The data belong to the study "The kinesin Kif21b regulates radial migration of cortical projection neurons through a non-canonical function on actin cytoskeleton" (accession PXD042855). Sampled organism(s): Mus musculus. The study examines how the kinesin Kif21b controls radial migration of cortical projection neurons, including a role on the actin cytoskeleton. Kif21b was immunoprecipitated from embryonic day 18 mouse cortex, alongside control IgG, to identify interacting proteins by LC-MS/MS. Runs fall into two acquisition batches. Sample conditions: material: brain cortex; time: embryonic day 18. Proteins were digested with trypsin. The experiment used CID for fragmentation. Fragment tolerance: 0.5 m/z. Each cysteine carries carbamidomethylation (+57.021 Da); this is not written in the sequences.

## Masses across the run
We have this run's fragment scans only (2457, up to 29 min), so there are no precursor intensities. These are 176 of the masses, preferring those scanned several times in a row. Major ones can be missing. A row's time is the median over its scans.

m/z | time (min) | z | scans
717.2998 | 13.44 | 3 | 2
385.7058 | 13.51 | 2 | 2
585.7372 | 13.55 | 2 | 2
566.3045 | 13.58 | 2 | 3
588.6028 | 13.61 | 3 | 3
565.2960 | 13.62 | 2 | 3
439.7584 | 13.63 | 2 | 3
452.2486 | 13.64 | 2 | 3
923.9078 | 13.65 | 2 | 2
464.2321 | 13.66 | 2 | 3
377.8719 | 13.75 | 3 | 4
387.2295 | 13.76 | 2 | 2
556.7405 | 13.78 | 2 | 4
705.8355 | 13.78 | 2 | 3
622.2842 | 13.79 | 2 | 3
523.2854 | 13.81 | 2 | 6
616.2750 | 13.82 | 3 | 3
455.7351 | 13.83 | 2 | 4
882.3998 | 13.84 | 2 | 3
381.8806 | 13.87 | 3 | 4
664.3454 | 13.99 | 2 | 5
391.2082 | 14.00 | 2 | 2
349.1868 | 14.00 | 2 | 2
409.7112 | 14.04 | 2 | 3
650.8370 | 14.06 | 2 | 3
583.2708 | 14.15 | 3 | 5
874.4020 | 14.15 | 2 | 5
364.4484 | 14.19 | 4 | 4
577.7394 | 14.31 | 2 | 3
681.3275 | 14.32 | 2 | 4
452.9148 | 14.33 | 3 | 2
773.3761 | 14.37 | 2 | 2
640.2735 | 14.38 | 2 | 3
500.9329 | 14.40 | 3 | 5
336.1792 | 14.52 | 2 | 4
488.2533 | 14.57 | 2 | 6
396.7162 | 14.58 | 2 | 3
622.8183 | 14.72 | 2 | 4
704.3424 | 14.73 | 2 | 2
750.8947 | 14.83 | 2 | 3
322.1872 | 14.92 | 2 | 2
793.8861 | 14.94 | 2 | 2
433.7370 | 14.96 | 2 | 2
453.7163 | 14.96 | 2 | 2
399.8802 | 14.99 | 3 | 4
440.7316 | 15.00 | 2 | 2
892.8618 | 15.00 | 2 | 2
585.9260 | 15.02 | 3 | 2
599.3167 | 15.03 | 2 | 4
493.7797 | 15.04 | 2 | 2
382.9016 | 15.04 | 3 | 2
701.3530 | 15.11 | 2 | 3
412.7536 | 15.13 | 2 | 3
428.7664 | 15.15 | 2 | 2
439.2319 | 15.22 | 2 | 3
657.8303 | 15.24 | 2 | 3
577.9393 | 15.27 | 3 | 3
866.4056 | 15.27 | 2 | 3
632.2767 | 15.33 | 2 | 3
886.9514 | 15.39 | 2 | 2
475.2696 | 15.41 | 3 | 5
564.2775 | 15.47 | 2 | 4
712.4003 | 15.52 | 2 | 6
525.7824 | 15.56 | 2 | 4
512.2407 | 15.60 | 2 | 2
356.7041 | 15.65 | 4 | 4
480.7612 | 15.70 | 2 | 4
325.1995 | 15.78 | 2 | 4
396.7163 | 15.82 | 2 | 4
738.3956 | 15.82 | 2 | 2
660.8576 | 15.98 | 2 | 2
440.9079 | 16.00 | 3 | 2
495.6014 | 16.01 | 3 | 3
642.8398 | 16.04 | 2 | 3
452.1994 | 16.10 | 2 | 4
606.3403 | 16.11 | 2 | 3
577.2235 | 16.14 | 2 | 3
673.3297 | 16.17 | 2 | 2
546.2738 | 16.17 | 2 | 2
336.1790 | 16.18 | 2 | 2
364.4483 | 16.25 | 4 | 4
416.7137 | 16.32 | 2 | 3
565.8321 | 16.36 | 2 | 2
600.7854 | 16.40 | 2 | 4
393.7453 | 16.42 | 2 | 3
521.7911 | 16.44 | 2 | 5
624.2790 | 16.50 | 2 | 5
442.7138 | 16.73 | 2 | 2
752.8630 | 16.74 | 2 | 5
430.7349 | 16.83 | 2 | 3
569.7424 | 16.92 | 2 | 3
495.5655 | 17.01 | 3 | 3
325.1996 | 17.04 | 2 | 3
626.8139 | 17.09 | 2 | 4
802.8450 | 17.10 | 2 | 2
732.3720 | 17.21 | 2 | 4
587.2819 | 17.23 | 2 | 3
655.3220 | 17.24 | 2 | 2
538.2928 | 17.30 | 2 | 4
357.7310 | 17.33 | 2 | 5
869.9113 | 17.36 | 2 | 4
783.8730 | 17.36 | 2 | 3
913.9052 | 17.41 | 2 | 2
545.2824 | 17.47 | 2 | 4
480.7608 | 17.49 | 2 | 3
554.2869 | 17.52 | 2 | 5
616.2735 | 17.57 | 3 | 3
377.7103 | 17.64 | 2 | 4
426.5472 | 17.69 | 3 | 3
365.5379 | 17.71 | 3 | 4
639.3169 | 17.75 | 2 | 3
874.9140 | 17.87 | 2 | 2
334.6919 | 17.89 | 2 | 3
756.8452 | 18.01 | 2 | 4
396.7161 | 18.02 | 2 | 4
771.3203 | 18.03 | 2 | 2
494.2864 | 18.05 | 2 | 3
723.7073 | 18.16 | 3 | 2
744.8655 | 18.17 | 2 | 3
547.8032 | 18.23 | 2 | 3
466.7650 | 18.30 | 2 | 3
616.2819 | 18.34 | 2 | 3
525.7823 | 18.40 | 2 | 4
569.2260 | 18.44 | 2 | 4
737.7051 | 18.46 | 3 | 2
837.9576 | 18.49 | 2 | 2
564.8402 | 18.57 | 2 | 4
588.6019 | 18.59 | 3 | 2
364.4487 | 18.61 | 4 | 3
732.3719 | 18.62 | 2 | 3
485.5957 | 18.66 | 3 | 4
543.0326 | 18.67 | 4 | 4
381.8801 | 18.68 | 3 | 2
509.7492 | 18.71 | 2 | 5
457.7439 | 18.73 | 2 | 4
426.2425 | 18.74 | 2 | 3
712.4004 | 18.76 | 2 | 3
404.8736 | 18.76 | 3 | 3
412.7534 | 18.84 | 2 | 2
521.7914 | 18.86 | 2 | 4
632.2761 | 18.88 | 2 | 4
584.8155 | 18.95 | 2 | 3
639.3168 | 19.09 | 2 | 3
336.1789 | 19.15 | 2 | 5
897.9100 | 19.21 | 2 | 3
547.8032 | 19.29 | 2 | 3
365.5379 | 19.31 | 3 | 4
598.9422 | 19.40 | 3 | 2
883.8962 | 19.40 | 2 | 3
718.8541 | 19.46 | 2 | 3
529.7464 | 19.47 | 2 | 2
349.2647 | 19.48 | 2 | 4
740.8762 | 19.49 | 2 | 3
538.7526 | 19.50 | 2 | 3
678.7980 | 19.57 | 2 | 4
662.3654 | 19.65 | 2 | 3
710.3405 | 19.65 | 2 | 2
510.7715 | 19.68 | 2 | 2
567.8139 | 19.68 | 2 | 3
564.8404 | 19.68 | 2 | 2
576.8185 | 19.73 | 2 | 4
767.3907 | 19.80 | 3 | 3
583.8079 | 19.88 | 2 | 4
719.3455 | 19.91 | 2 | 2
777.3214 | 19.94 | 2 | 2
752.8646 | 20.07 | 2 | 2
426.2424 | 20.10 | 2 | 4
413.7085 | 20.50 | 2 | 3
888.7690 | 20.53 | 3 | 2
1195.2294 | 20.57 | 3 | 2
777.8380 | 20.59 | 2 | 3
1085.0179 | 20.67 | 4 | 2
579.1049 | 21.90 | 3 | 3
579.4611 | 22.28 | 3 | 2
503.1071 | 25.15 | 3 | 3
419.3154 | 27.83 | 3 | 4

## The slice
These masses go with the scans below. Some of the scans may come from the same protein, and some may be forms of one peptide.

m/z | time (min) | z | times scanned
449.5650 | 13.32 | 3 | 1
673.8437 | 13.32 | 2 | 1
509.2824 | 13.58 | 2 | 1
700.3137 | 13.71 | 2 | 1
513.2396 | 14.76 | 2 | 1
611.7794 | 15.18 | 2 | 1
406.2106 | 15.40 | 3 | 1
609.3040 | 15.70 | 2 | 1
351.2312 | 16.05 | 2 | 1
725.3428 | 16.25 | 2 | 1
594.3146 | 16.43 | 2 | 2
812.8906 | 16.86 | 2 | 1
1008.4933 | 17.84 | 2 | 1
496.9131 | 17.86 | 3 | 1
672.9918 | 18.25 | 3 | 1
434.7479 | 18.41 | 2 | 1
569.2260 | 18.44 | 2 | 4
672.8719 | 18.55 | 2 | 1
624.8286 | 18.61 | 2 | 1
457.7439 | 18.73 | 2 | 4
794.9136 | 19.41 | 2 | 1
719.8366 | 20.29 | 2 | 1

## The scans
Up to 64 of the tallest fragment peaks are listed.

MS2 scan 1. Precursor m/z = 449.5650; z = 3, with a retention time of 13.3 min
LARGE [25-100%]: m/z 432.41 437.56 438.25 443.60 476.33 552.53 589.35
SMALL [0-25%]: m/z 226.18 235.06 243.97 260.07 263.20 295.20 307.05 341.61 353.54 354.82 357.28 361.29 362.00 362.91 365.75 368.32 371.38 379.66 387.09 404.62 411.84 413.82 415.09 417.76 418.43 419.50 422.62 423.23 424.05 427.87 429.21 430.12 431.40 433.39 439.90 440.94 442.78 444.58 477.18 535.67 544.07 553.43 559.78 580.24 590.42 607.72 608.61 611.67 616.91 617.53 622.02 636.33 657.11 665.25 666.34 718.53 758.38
Leading candidate: NEKEQELN(deam)TLK
Estimated confidence: 98%
Other possibilities: -
Fragment annotation:
361.29: y3+
476.33: y4+
589.35: y5+
718.53: y6+
424.05: y7++
552.53: y9++
616.91: y10++
243.97: b2+
758.38: b6+
379.66: b6++
443.60: prec-H2O+++
477.18: y4+ 13C
590.42: y5+ 13C

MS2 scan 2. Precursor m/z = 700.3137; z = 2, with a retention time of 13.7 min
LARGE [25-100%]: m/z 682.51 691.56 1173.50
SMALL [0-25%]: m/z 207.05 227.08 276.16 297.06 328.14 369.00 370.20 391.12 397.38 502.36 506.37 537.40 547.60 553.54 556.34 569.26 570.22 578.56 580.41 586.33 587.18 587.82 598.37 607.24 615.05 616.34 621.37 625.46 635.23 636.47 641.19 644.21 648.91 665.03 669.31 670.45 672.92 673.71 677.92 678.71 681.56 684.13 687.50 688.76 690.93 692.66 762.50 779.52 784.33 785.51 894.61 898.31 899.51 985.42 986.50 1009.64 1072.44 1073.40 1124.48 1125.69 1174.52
Leading candidate: LLTSSNYDDDEK
Estimated confidence: 99%
Other possibilities: -
Fragment annotation:
276.16: y2+
391.12: y3+
506.37: y4+
621.37: y5+
784.33: y6+
898.31: y7+
985.42: y8+
1072.44: y9+
1173.50: y10+
587.18: y10++
227.08: b2+
328.14: b3+
616.34: b6+
1124.48: b10+
598.37: b6-H2O+
691.56: prec-H2O++
986.50: y8+ 13C
1073.40: y9+ 13C
1174.52: y10+ 13C

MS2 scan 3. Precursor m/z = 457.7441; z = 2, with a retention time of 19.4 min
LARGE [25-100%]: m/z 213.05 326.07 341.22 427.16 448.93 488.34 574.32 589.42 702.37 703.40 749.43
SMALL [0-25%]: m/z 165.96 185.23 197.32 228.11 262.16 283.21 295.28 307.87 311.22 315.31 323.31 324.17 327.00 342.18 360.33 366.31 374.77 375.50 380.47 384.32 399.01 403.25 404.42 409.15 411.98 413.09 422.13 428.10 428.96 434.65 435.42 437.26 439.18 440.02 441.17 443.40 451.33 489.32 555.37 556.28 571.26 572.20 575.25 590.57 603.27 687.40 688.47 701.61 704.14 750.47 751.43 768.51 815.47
Leading candidate: KVLFTCF
Estimated confidence: 99%
Other possibilities: -
Fragment annotation:
165.96: y1+
326.07: y2+
427.16: y3+
574.32: y4+
687.40: y5+
228.11: b2+
341.22: b3+
488.34: b4+
589.42: b5+
749.43: b6+
409.15: y3-H2O+
323.31: b3-H2O+
324.17: b3-NH3+
448.93: prec-H2O++
428.10: y3+ 13C
489.32: b4+ 13C
575.25: y4+ 13C
590.57: b5+ 13C
688.47: y5+ 13C
750.47: b6+ 13C

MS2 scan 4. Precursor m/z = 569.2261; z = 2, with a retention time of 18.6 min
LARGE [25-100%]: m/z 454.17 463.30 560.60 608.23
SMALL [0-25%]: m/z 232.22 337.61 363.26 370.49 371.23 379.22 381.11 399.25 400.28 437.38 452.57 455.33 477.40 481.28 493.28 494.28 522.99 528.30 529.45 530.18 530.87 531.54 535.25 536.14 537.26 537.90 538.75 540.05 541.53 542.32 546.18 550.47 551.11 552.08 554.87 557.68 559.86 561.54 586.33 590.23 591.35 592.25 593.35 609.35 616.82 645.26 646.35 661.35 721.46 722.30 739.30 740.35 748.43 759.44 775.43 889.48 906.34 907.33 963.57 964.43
Leading candidate: (pyro)-QTWMDNM(ox)GR
Estimated confidence: 90%
Other possibilities: (pyro)-QTWM(ox)DNMGR (5%)
Fragment annotation (top candidate):
232.22: y2+
379.22: y3+
493.28: y4+
608.23: y5+
739.30: y6+
463.30: y7++
399.25: b3+
530.18: b4+
645.26: b5+
759.44: b6+
906.34: b7+
722.30: y6-NH3+
454.17: y7-H2O++
381.11: b3-H2O+
560.60: prec-H2O++
400.28: b3+ 13C
494.28: y4+ 13C
609.35: y5+ 13C
646.35: b5+ 13C
740.35: y6+ 13C

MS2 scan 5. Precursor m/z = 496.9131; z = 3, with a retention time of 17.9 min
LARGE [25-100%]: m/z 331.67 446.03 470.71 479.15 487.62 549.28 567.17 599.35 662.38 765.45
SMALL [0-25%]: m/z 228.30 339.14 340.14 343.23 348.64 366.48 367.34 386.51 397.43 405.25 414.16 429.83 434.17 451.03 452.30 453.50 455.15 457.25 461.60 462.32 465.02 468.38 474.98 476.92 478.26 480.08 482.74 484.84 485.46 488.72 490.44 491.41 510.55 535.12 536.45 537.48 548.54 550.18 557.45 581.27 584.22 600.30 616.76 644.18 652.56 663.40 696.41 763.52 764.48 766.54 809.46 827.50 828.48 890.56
Leading candidate: EQVLEPMLN(deam)GTEK
Estimated confidence: 98%
Other possibilities: -
Fragment annotation:
434.17: y4+
549.28: y5+
662.38: y6+
331.67: y6++
397.43: y7++
890.56: y8+
446.03: y8++
510.55: y9++
567.17: y10++
599.35: b5+
696.41: b6+
348.64: b6++
827.50: b7+
414.16: b7++
470.71: b8++
452.30: b4-H2O+
809.46: b7-H2O+
405.25: b7-H2O++
550.18: y5+ 13C
600.30: b5+ 13C
663.40: y6+ 13C
828.48: b7+ 13C

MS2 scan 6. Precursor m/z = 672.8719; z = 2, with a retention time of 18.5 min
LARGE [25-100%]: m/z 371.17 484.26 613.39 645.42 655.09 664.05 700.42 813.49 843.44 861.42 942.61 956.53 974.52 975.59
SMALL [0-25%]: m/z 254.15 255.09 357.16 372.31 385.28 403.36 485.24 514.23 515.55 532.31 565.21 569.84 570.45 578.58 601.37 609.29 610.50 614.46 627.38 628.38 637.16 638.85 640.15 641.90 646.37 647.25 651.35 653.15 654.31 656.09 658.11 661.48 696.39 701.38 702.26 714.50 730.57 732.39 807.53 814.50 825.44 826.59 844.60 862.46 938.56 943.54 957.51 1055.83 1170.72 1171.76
Leading candidate: EIKIEISELN(deam)R
Estimated confidence: 95%
Other possibilities: -
Fragment annotation:
403.36: y3+
532.31: y4+
732.39: y6+
861.42: y7+
974.52: y8+
371.17: b3+
484.26: b4+
613.39: b5+
813.49: b7+
942.61: b8+
1170.72: b10+
385.28: y3-H2O+
514.23: y4-H2O+
601.37: y5-H2O+
664.05: prec-H2O++
372.31: b3+ 13C
485.24: b4+ 13C
614.46: b5+ 13C
814.50: b7+ 13C
862.46: y7+ 13C
943.54: b8+ 13C
975.59: y8+ 13C

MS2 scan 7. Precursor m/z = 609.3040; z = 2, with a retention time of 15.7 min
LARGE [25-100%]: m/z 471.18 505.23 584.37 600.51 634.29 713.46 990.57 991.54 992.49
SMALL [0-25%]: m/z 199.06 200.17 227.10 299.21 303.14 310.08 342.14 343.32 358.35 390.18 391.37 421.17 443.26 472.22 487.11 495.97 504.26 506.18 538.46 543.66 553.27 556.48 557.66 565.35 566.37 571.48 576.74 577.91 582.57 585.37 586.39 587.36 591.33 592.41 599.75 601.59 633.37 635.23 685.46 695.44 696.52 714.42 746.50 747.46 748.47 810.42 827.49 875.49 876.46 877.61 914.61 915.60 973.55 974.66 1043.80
Leading candidate: LIDELEN(deam)SQR
Estimated confidence: 65%
Other possibilities: LIDELENSQ(deam)R (30%)
Fragment annotation (top candidate):
303.14: y2+
390.18: y3+
505.23: y4+
634.29: y5+
747.46: y6+
876.46: y7+
991.54: y8+
227.10: b2+
342.14: b3+
471.18: b4+
584.37: b5+
713.46: b6+
915.60: b8+
973.55: y8-H2O+
566.37: b5-H2O+
695.44: b6-H2O+
810.42: b7-H2O+
199.06: a2+
443.26: a4+
600.51: prec-H2O++
391.37: y3+ 13C
472.22: b4+ 13C
506.18: y4+ 13C
585.37: b5+ 13C
635.23: y5+ 13C
696.52: b6-H2O+ 13C
714.42: b6+ 13C
748.47: y6+ 13C
877.61: y7+ 13C
974.66: y8-H2O+ 13C
992.49: y8+ 13C

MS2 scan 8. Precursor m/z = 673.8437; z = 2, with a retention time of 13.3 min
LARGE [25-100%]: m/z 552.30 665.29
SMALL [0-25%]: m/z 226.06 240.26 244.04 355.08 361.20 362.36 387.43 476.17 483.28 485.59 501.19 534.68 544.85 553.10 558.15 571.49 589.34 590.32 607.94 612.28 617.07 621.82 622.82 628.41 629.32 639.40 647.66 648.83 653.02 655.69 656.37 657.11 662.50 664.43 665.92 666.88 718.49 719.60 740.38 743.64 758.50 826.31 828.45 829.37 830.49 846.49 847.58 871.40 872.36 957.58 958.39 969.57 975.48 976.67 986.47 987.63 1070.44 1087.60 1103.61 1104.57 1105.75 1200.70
The same neutral mass as scan 1, at another charge and at about the same time. Recurring here: scan 1's b6+, y3+, y4+, y5+, y6+, y9++ and y10++.
Leading candidate: NEKEQELN(deam)TLK
Estimated confidence: 99%
Other possibilities: -
Fragment annotation:
361.20: y3+
476.17: y4+
589.34: y5+
718.49: y6+
846.49: y7+
975.48: y8+
1103.61: y9+
552.30: y9++
617.07: y10++
501.19: b4+
629.32: b5+
758.50: b6+
871.40: b7+
986.47: b8+
1087.60: b9+
1200.70: b10+
828.45: y7-H2O+
829.37: y7-NH3+
957.58: y8-H2O+
226.06: b2-H2O+
355.08: b3-NH3+
483.28: b4-H2O+
612.28: b5-NH3+
740.38: b6-H2O+
1070.44: b9-NH3+
665.29: prec-H2O++
362.36: y3+ 13C
590.32: y5+ 13C
719.60: y6+ 13C
830.49: y7-NH3+ 13C
847.58: y7+ 13C
976.67: y8+ 13C
987.63: b8+ 13C
1104.57: y9+ 13C

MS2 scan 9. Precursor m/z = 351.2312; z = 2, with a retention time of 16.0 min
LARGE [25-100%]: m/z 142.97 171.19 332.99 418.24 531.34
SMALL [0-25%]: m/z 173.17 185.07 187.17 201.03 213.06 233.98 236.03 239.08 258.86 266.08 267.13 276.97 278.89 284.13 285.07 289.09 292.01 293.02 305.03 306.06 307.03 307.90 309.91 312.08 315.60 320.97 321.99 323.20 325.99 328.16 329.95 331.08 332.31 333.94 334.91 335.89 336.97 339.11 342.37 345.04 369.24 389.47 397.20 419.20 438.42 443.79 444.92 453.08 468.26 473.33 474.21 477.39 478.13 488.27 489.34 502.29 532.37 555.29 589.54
Leading candidate: GLLLASK
Estimated confidence: 30%
Other possibilities: GLILASK (30%); GILLASK (30%); LVAIASK (5%)
Fragment annotation (top candidate):
305.03: y3+
418.24: y4+
531.34: y5+
171.19: b2+
284.13: b3+
397.20: b4+
468.26: b5+
142.97: a2+
342.37: prec-H2O++
419.20: y4+ 13C
532.37: y5+ 13C

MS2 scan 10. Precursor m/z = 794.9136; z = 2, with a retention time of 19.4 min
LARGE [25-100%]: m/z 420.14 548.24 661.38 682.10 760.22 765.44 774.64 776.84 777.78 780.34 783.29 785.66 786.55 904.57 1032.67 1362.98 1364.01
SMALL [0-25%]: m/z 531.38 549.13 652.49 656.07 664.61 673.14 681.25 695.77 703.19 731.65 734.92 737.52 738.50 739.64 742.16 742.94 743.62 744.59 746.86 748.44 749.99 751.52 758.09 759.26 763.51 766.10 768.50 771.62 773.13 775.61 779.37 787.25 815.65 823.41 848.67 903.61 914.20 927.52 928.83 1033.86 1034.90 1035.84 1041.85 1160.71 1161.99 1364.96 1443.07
Leading candidate: LIN(deam)SQEELIQCLK
Estimated confidence: 65%
Other possibilities: LINSQ(deam)EELIQCLK (30%)
Fragment annotation (top candidate):
420.14: y3+
548.24: y4+
661.38: y5+
774.64: y6+
903.61: y7+
1032.67: y8+
1160.71: y9+
1362.98: y11+
682.10: y11++
738.50: y12++
815.65: b7+
1041.85: b9+
531.38: y4-NH3+
785.66: prec-H2O++
549.13: y4+ 13C
775.61: y6+ 13C
1033.86: y8+ 13C
1364.01: y11+ 13C

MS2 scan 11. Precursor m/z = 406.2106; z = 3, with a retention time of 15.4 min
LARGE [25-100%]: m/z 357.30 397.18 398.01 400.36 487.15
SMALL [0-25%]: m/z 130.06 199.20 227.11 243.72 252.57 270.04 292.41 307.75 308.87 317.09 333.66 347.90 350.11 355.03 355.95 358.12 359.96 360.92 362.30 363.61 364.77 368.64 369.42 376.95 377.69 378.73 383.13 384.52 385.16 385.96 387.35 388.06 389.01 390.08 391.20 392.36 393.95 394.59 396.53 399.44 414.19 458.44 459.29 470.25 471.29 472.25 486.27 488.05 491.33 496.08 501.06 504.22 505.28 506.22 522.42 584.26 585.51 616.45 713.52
Leading candidate: LIDELENSQR
Estimated confidence: 95%
Other possibilities: -
Fragment annotation:
504.22: y4+
252.57: y4++
317.09: y5++
496.08: y8++
227.11: b2+
471.29: b4+
584.26: b5+
357.30: b6++
199.20: a2+
400.36: prec-H2O+++
472.25: b4+ 13C
505.28: y4+ 13C

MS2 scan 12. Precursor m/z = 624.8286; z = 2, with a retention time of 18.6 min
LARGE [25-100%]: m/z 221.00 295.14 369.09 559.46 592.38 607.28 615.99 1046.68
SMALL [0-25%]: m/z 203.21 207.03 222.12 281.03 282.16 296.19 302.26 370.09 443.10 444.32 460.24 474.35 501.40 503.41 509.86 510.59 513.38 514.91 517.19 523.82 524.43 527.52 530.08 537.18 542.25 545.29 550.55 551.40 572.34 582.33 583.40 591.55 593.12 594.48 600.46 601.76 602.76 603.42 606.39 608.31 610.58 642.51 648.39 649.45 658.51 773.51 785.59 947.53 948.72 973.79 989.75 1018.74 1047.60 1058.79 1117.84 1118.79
Leading candidate: M(ox)QSLDKDIVAL
Estimated confidence: 99%
Other possibilities: -
Fragment annotation:
203.21: y2+
302.26: y3+
658.51: y6+
773.51: y7+
973.79: y9+
947.53: b8+
1046.68: b9+
523.82: b9++
559.46: b10++
615.99: prec-H2O++
948.72: b8+ 13C
1047.60: b9+ 13C

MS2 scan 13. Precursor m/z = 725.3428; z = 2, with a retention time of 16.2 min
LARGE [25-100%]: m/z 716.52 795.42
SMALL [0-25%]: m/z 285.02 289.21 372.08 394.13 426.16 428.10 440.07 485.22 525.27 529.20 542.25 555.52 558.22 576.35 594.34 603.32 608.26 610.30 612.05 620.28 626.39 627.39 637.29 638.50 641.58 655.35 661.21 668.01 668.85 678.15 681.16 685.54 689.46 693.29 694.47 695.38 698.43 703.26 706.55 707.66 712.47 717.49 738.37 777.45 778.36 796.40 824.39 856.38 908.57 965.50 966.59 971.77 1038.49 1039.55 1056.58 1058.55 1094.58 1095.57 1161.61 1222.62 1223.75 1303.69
Leading candidate: INGAEGIGTGWSCK
Estimated confidence: 99%
Other possibilities: -
Fragment annotation:
394.13: y3+
637.29: y5+
738.37: y6+
795.42: y7+
908.57: y8+
965.50: y9+
1094.58: y10+
1222.62: y12+
612.05: y12++
668.85: y13++
485.22: b5+
542.25: b6+
655.35: b7+
1056.58: b11+
1303.69: b13+
620.28: y5-NH3+
525.27: b6-NH3+
638.50: b7-NH3+
694.47: b8-H2O+
1038.49: b11-H2O+
716.52: prec-H2O++
966.59: y9+ 13C
1095.57: y10+ 13C
1223.75: y12+ 13C

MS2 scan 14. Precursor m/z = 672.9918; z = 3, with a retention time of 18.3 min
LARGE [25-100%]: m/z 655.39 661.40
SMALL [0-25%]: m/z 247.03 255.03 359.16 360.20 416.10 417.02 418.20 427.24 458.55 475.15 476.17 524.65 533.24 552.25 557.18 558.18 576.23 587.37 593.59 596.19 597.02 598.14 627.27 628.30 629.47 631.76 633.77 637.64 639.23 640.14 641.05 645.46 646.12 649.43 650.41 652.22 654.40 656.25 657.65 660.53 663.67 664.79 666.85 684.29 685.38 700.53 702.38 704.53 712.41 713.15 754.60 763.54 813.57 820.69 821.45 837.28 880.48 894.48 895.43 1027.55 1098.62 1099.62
Leading candidate: QTDM(ox)TGSSQN(deam)HLLLDALR
Estimated confidence: 75%
Other possibilities: QTDM(ox)TGSSQ(deam)NHLLLDALR (20%)
Fragment annotation (top candidate):
587.37: y5+
700.53: y6+
813.57: y7+
713.15: y13++
837.28: y15++
650.41: b6+
763.54: y14++ or b14-H2O++

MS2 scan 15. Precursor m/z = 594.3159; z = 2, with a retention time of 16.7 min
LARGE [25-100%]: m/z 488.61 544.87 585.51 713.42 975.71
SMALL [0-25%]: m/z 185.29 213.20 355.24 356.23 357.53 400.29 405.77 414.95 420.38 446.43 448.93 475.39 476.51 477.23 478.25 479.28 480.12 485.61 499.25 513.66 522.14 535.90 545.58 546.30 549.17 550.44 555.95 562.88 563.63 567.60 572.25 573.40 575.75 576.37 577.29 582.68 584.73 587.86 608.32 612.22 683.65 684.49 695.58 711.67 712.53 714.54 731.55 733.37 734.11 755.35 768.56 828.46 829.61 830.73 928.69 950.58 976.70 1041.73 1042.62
Leading candidate: VLFDHVGCLK
Estimated confidence: 99%
Other possibilities: -
Fragment annotation:
420.38: y3+
477.23: y4+
576.37: y5+
713.42: y6+
357.53: y6++
828.46: y7+
975.71: y8+
488.61: y8++
544.87: y9++
213.20: b2+
475.39: b4+
612.22: b5+
711.67: b6+
768.56: b7+
1041.73: b9+
479.28: y8-H2O++
185.29: a2+
585.51: prec-H2O++
476.51: b4+ 13C
478.25: y4+ 13C
577.29: y5+ 13C
712.53: b6+ 13C
714.54: y6+ 13C
829.61: y7+ 13C
976.70: y8+ 13C
1042.62: b9+ 13C

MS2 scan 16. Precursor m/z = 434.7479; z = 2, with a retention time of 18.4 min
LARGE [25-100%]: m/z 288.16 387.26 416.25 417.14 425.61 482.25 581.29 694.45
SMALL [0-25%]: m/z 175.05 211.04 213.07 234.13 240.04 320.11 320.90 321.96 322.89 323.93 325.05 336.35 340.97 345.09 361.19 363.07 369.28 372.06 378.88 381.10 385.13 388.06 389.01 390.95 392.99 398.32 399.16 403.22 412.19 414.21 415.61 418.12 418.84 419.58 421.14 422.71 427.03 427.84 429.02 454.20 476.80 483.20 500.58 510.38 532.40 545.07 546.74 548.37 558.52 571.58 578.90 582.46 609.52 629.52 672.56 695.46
Leading candidate: (pyro)-QQEIVLR
Estimated confidence: 99%
Other possibilities: -
Fragment annotation:
175.05: y1+
288.16: y2+
387.26: y3+
500.58: y4+
629.52: y5+
240.04: b2+
482.25: b4+
581.29: b5+
694.45: b6+
454.20: a4+
369.28: b3+ or y3-H2O+
425.61: prec-H2O++
388.06: y3+ 13C
483.20: b4+ 13C
582.46: b5+ 13C
695.46: b6+ 13C

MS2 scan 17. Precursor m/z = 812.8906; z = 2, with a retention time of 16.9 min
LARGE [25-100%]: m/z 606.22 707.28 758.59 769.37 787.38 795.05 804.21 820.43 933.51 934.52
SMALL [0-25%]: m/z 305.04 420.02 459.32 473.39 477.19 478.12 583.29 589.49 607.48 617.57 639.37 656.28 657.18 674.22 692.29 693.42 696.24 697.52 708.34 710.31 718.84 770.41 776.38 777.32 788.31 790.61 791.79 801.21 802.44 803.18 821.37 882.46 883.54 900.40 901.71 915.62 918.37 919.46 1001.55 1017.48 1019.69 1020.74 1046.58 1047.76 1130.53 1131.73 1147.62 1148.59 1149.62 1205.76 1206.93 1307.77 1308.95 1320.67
Leading candidate: STECTLILTEGDSAK
Estimated confidence: 99%
Other possibilities: -
Fragment annotation:
305.04: y3+
477.19: y5+
606.22: y6+
707.28: y7+
820.43: y8+
933.51: y9+
1046.58: y10+
1147.62: y11+
1307.77: y12+
718.84: y13++
769.37: y14++
478.12: b4+
692.29: b6+
918.37: b8+
1148.59: b10+
1320.67: b12+
802.44: y8-H2O+
915.62: y9-H2O+
674.22: b6-H2O+
787.38: b7-H2O+
900.40: b8-H2O+
1001.55: b9-H2O+
1130.53: b10-H2O+
777.32: a7+
804.21: prec-H2O++
693.42: b6+ 13C
708.34: y7+ 13C
788.31: b7-H2O+ 13C
821.37: y8+ 13C
919.46: b8+ 13C
934.52: y9+ 13C
1047.76: y10+ 13C
1131.73: b10-H2O+ 13C
1149.62: b10+ 13C
1308.95: y12+ 13C

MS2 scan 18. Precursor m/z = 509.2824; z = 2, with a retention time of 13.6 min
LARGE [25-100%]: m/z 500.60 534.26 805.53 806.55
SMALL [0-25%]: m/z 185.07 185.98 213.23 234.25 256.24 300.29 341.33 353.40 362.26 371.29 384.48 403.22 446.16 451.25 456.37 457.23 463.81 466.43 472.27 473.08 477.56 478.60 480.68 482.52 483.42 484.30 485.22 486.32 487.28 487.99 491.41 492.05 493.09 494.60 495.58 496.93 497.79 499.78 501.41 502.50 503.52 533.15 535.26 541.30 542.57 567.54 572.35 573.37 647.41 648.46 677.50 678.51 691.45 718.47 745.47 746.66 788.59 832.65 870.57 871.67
Leading candidate: VISALGDQSK
Estimated confidence: 99%
Other possibilities: -
Fragment annotation:
234.25: y2+
362.26: y3+
534.26: y5+
647.41: y6+
718.47: y7+
805.53: y8+
213.23: b2+
300.29: b3+
371.29: b4+
484.30: b5+
541.30: b6+
466.43: b5-H2O+
456.37: a5+
500.60: prec-H2O++
485.22: b5+ 13C
535.26: y5+ 13C
648.46: y6+ 13C
806.55: y8+ 13C

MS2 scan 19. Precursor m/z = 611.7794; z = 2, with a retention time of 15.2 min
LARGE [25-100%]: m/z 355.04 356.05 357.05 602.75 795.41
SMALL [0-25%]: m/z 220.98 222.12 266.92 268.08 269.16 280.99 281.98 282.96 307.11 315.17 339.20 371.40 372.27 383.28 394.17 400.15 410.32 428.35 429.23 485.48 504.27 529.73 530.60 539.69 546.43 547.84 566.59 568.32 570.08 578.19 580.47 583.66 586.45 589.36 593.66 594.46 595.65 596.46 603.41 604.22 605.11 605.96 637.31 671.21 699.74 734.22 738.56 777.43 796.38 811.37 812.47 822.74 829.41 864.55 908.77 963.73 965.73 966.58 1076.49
Against scan 13, the neutral mass is about 227.13 Da lighter. Recurring here: that scan's y3+, y5+, y6+ and y7+. Shifted by that mass: that scan's b6+ to 315.17 (b4+ here), b7+ to 428.35 (b5+ here), b11+ to 829.41 (b9+ here).
Leading candidate: GAEGIGTGWSCK
Estimated confidence: 99%
Other possibilities: -
Fragment annotation:
307.11: y2+
394.17: y3+
580.47: y4+
637.31: y5+
738.56: y6+
795.41: y7+
547.84: y10++
315.17: b4+
428.35: b5+
485.48: b6+
586.45: b7+
829.41: b9+
777.43: y7-H2O+
410.32: b5-H2O+
568.32: b7-H2O+
811.37: b9-H2O+
400.15: a5+
602.75: prec-H2O++
429.23: b5+ 13C
796.38: y7+ 13C
812.47: b9-H2O+ 13C

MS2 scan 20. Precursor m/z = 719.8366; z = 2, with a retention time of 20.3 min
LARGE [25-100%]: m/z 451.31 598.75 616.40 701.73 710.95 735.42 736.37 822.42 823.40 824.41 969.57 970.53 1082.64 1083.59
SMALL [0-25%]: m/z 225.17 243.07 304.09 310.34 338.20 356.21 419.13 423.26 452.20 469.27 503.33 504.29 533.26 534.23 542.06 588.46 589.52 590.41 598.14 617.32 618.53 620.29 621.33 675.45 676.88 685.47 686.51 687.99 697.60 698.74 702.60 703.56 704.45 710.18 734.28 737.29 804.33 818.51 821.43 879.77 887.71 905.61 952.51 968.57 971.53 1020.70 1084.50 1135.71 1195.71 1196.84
Leading candidate: ELILFSN(deam)SDN(deam)ER
Estimated confidence: 95%
Other possibilities: -
Fragment annotation:
304.09: y2+
419.13: y3+
534.23: y4+
621.33: y5+
736.37: y6+
823.40: y7+
970.53: y8+
1083.59: y9+
1196.84: y10+
598.75: y10++
243.07: b2+
356.21: b3+
469.27: b4+
616.40: b5+
703.56: b6+
818.51: b7+
905.61: b8+
1020.70: b9+
1135.71: b10+
952.51: y8-H2O+
225.17: b2-H2O+
338.20: b3-H2O+
451.31: b4-H2O+
685.47: b6-H2O+
887.71: b8-H2O+
588.46: a5+
675.45: a6+
710.95: prec-H2O++
617.32: b5+ 13C
704.45: b6+ 13C
737.29: y6+ 13C
824.41: y7+ 13C
971.53: y8+ 13C
1084.50: y9+ 13C

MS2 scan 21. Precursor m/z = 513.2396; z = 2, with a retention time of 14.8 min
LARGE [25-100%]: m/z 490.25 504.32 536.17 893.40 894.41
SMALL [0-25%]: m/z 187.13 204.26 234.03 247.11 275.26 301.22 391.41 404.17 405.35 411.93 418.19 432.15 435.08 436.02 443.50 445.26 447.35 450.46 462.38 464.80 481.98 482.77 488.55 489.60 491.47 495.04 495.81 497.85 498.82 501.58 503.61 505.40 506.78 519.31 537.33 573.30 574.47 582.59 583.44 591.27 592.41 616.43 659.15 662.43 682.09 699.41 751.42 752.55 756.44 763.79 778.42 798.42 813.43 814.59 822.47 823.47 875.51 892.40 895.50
Leading candidate: (ac)-MTCRLM(ox)R
Estimated confidence: 35%
Other possibilities: -
Fragment annotation:
751.42: y5+
275.26: b2+
435.08: b3+ or y3+
591.27: b4+ or y4+
504.32: prec-H2O++
752.55: y5+ 13C

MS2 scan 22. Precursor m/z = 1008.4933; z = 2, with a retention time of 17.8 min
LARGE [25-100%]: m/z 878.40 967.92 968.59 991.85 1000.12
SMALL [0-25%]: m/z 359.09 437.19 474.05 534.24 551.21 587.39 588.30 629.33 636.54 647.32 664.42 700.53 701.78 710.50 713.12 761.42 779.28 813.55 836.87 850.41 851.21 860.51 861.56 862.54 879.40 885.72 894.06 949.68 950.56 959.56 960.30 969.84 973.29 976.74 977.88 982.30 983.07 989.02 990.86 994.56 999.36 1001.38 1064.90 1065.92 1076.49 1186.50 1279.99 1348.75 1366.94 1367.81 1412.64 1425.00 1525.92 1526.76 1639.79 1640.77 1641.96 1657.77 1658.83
Leading candidate: QTDM(ox)TGSSQNHLLLDALR
Estimated confidence: 99%
Other possibilities: -
Fragment annotation:
359.09: y3+
587.39: y5+
700.53: y6+
813.55: y7+
950.56: y8+
836.87: y15++
894.06: y16++
1412.64: b13-NH3+
1525.92: b14-NH3+
1640.77: b15-NH3+
999.36: prec-H2O++
1526.76: b14-NH3+ 13C
1641.96: b15-NH3+ 13C

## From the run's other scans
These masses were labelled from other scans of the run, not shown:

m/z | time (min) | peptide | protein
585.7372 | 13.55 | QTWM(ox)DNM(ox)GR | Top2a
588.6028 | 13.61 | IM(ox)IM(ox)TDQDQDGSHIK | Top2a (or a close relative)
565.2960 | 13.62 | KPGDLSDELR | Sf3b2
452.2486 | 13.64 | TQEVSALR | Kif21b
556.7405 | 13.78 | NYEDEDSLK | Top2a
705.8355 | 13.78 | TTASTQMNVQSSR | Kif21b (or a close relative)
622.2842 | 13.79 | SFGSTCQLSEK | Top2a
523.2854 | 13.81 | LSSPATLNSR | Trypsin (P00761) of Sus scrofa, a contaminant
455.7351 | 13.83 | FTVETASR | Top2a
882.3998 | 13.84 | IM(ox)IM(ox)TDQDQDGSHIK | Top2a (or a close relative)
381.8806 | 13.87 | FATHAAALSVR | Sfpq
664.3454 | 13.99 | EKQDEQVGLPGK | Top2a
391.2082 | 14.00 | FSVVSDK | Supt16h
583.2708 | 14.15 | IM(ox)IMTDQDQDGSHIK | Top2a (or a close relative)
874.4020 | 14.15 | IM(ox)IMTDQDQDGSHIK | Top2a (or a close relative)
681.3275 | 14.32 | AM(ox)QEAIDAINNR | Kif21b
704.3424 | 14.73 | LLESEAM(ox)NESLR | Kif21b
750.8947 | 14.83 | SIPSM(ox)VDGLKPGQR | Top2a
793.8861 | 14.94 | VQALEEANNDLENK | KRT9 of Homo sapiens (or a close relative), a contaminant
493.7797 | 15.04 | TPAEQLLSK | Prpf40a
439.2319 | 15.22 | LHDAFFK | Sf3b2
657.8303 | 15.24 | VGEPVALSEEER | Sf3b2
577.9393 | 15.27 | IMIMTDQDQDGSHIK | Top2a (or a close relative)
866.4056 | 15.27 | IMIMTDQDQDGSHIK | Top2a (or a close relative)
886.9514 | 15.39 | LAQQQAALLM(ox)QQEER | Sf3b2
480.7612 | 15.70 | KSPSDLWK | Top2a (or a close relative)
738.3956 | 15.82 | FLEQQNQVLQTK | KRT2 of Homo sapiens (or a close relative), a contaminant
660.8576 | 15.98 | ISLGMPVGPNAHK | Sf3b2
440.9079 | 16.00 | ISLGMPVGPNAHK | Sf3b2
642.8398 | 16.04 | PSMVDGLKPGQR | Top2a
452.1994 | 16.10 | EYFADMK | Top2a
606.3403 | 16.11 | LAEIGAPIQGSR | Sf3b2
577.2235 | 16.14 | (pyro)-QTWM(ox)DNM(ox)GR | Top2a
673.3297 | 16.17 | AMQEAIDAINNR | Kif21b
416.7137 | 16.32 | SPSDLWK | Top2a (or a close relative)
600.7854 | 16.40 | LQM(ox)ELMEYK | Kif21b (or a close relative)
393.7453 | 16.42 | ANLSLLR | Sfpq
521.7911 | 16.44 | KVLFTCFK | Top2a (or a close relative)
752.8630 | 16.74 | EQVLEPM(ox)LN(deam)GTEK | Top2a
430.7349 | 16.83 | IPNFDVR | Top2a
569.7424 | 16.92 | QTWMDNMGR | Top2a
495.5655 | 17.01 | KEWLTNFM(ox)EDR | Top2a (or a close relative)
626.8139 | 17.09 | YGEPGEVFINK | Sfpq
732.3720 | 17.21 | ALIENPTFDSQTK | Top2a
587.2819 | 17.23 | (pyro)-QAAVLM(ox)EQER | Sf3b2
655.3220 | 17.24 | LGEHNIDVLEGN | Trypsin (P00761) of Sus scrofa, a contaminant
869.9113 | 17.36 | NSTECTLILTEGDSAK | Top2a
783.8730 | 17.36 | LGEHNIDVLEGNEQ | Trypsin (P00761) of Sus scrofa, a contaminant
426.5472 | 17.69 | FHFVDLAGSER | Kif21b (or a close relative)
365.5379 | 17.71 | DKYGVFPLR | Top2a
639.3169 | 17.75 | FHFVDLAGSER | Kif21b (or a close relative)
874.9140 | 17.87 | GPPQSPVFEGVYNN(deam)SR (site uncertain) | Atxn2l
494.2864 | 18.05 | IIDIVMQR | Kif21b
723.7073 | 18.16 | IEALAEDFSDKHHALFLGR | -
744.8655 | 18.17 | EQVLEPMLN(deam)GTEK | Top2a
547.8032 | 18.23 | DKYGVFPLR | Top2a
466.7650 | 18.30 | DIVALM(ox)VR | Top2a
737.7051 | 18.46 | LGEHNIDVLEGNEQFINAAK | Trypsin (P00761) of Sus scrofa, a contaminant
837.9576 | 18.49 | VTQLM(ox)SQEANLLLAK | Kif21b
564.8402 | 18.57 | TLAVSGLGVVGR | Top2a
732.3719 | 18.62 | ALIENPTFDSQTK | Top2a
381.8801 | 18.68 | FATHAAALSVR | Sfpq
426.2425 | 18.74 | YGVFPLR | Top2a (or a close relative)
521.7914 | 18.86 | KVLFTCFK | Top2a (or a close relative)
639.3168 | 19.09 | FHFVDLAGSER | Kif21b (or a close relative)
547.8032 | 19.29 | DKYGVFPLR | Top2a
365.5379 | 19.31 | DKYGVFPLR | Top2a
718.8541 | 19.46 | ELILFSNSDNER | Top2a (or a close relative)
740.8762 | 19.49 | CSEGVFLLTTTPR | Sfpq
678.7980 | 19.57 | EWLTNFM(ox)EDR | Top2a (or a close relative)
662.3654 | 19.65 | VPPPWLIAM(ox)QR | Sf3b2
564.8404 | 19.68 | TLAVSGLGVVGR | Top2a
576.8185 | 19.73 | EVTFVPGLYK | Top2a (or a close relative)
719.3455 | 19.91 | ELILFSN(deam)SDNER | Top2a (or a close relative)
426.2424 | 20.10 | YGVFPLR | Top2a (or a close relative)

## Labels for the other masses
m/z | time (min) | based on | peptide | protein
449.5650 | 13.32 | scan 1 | NEKEQELN(deam)TLK | Top2a
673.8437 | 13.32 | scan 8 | NEKEQELN(deam)TLK | Top2a
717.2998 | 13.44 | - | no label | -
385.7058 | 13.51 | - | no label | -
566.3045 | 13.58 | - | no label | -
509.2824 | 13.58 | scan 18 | VISALGDQSK | Kif21b
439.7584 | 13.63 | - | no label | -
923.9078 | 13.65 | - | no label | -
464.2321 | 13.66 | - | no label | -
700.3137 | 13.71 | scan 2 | LLTSSNYDDDEK | Top2a (or a close relative)
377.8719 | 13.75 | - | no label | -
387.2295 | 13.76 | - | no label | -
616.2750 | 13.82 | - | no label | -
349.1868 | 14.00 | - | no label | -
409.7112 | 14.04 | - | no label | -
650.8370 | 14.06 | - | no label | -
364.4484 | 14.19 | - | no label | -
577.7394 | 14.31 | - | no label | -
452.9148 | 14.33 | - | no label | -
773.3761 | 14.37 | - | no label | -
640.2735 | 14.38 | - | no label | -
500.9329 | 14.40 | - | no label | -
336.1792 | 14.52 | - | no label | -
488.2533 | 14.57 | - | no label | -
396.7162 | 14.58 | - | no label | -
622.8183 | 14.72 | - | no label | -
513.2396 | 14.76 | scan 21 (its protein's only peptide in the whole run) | (ac)-MTCRLM(ox)R (only a guess) | Vmn2r3, if the peptide is right (rests on one peptide)
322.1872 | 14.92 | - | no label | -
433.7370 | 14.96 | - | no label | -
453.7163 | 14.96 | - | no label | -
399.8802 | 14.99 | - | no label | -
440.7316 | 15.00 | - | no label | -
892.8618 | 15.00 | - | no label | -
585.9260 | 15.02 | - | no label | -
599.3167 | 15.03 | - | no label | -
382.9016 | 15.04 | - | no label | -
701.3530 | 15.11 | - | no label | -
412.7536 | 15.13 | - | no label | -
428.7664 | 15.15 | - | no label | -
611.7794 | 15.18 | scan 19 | GAEGIGTGWSCK | Top2a
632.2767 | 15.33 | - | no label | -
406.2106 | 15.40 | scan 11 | LIDELENSQR | Kif21b
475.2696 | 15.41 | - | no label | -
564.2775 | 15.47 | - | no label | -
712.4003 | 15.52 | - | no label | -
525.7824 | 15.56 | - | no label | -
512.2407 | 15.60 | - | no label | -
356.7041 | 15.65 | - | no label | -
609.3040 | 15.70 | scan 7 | LIDELEN(deam)SQR (site uncertain) | Kif21b
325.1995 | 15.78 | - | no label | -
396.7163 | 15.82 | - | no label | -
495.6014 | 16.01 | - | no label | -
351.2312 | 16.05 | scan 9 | GLLLASK (I or L uncertain) | Rnf40 (or a close relative)
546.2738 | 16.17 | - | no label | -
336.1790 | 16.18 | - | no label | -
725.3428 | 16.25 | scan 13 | INGAEGIGTGWSCK | Top2a
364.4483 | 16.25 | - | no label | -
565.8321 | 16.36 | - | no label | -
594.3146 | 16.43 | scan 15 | VLFDHVGCLK | Top2a
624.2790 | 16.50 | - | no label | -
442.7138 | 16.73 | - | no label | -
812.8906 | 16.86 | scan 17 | STECTLILTEGDSAK | Top2a
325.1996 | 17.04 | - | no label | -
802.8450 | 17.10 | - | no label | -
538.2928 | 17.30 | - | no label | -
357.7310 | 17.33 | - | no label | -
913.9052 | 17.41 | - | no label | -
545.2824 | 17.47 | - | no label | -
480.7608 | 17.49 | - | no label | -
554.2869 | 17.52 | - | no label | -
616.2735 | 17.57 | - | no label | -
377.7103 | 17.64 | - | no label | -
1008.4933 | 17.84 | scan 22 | QTDM(ox)TGSSQNHLLLDALR | Kif21b
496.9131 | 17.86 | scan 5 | EQVLEPMLN(deam)GTEK | Top2a
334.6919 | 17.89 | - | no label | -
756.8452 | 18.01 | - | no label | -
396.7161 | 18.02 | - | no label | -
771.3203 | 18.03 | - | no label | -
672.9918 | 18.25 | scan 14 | QTDM(ox)TGSSQN(deam)HLLLDALR (site uncertain) | Kif21b
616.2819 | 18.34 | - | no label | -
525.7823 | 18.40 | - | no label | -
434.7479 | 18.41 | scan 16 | (pyro)-QQEIVLR | Kif21b
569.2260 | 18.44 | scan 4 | (pyro)-QTWMDNM(ox)GR (site uncertain) | Top2a
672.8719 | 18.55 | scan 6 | EIKIEISELN(deam)R | KRT2 of Homo sapiens (or a close relative), a contaminant
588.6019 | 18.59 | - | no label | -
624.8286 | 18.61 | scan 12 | M(ox)QSLDKDIVAL | Top2a
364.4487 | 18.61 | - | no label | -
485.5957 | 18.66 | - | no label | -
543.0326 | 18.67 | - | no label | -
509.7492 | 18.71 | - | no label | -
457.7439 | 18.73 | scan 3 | KVLFTCF | Top2a (or a close relative)
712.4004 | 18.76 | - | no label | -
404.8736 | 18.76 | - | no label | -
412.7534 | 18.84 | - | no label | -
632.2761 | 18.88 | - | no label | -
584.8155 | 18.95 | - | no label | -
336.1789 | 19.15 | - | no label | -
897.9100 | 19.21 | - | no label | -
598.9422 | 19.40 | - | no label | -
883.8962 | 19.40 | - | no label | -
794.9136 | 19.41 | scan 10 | LIN(deam)SQEELIQCLK (site uncertain) | Kif21b
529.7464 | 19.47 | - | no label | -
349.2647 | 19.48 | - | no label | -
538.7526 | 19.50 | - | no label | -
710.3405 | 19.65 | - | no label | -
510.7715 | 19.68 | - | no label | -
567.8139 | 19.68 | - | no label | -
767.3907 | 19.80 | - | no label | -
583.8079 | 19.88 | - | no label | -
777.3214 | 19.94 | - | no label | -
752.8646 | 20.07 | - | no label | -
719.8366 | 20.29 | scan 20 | ELILFSN(deam)SDN(deam)ER | Top2a (or a close relative)
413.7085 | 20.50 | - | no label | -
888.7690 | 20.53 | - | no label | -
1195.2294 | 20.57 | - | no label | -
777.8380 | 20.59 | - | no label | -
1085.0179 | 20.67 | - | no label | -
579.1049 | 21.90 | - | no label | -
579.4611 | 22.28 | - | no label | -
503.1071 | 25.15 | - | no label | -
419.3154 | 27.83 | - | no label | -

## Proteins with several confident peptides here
- Scans 1, 2, 3, 4, 5, 8, 12, 13, 15, 17, 19 and 20: 11 peptides of DNA topoisomerase 2-alpha (Top2a, Q01320). These scans cover residues 144-155, 191-199, 227-237, 451-465, 701-712, 727-733, 849-862, 936-948, 1000-1009 and 1146-1156 of its 1528 residues. 3 of the peptides could also come from a close relative.
- Scans 7, 10, 11, 14, 16, 18 and 22: 5 peptides of Kinesin-like protein KIF21B (Kif21b, Q9QXL1). These scans cover residues 193-205, 307-316, 650-659, 808-814 and 1065-1082 of its 1668 residues.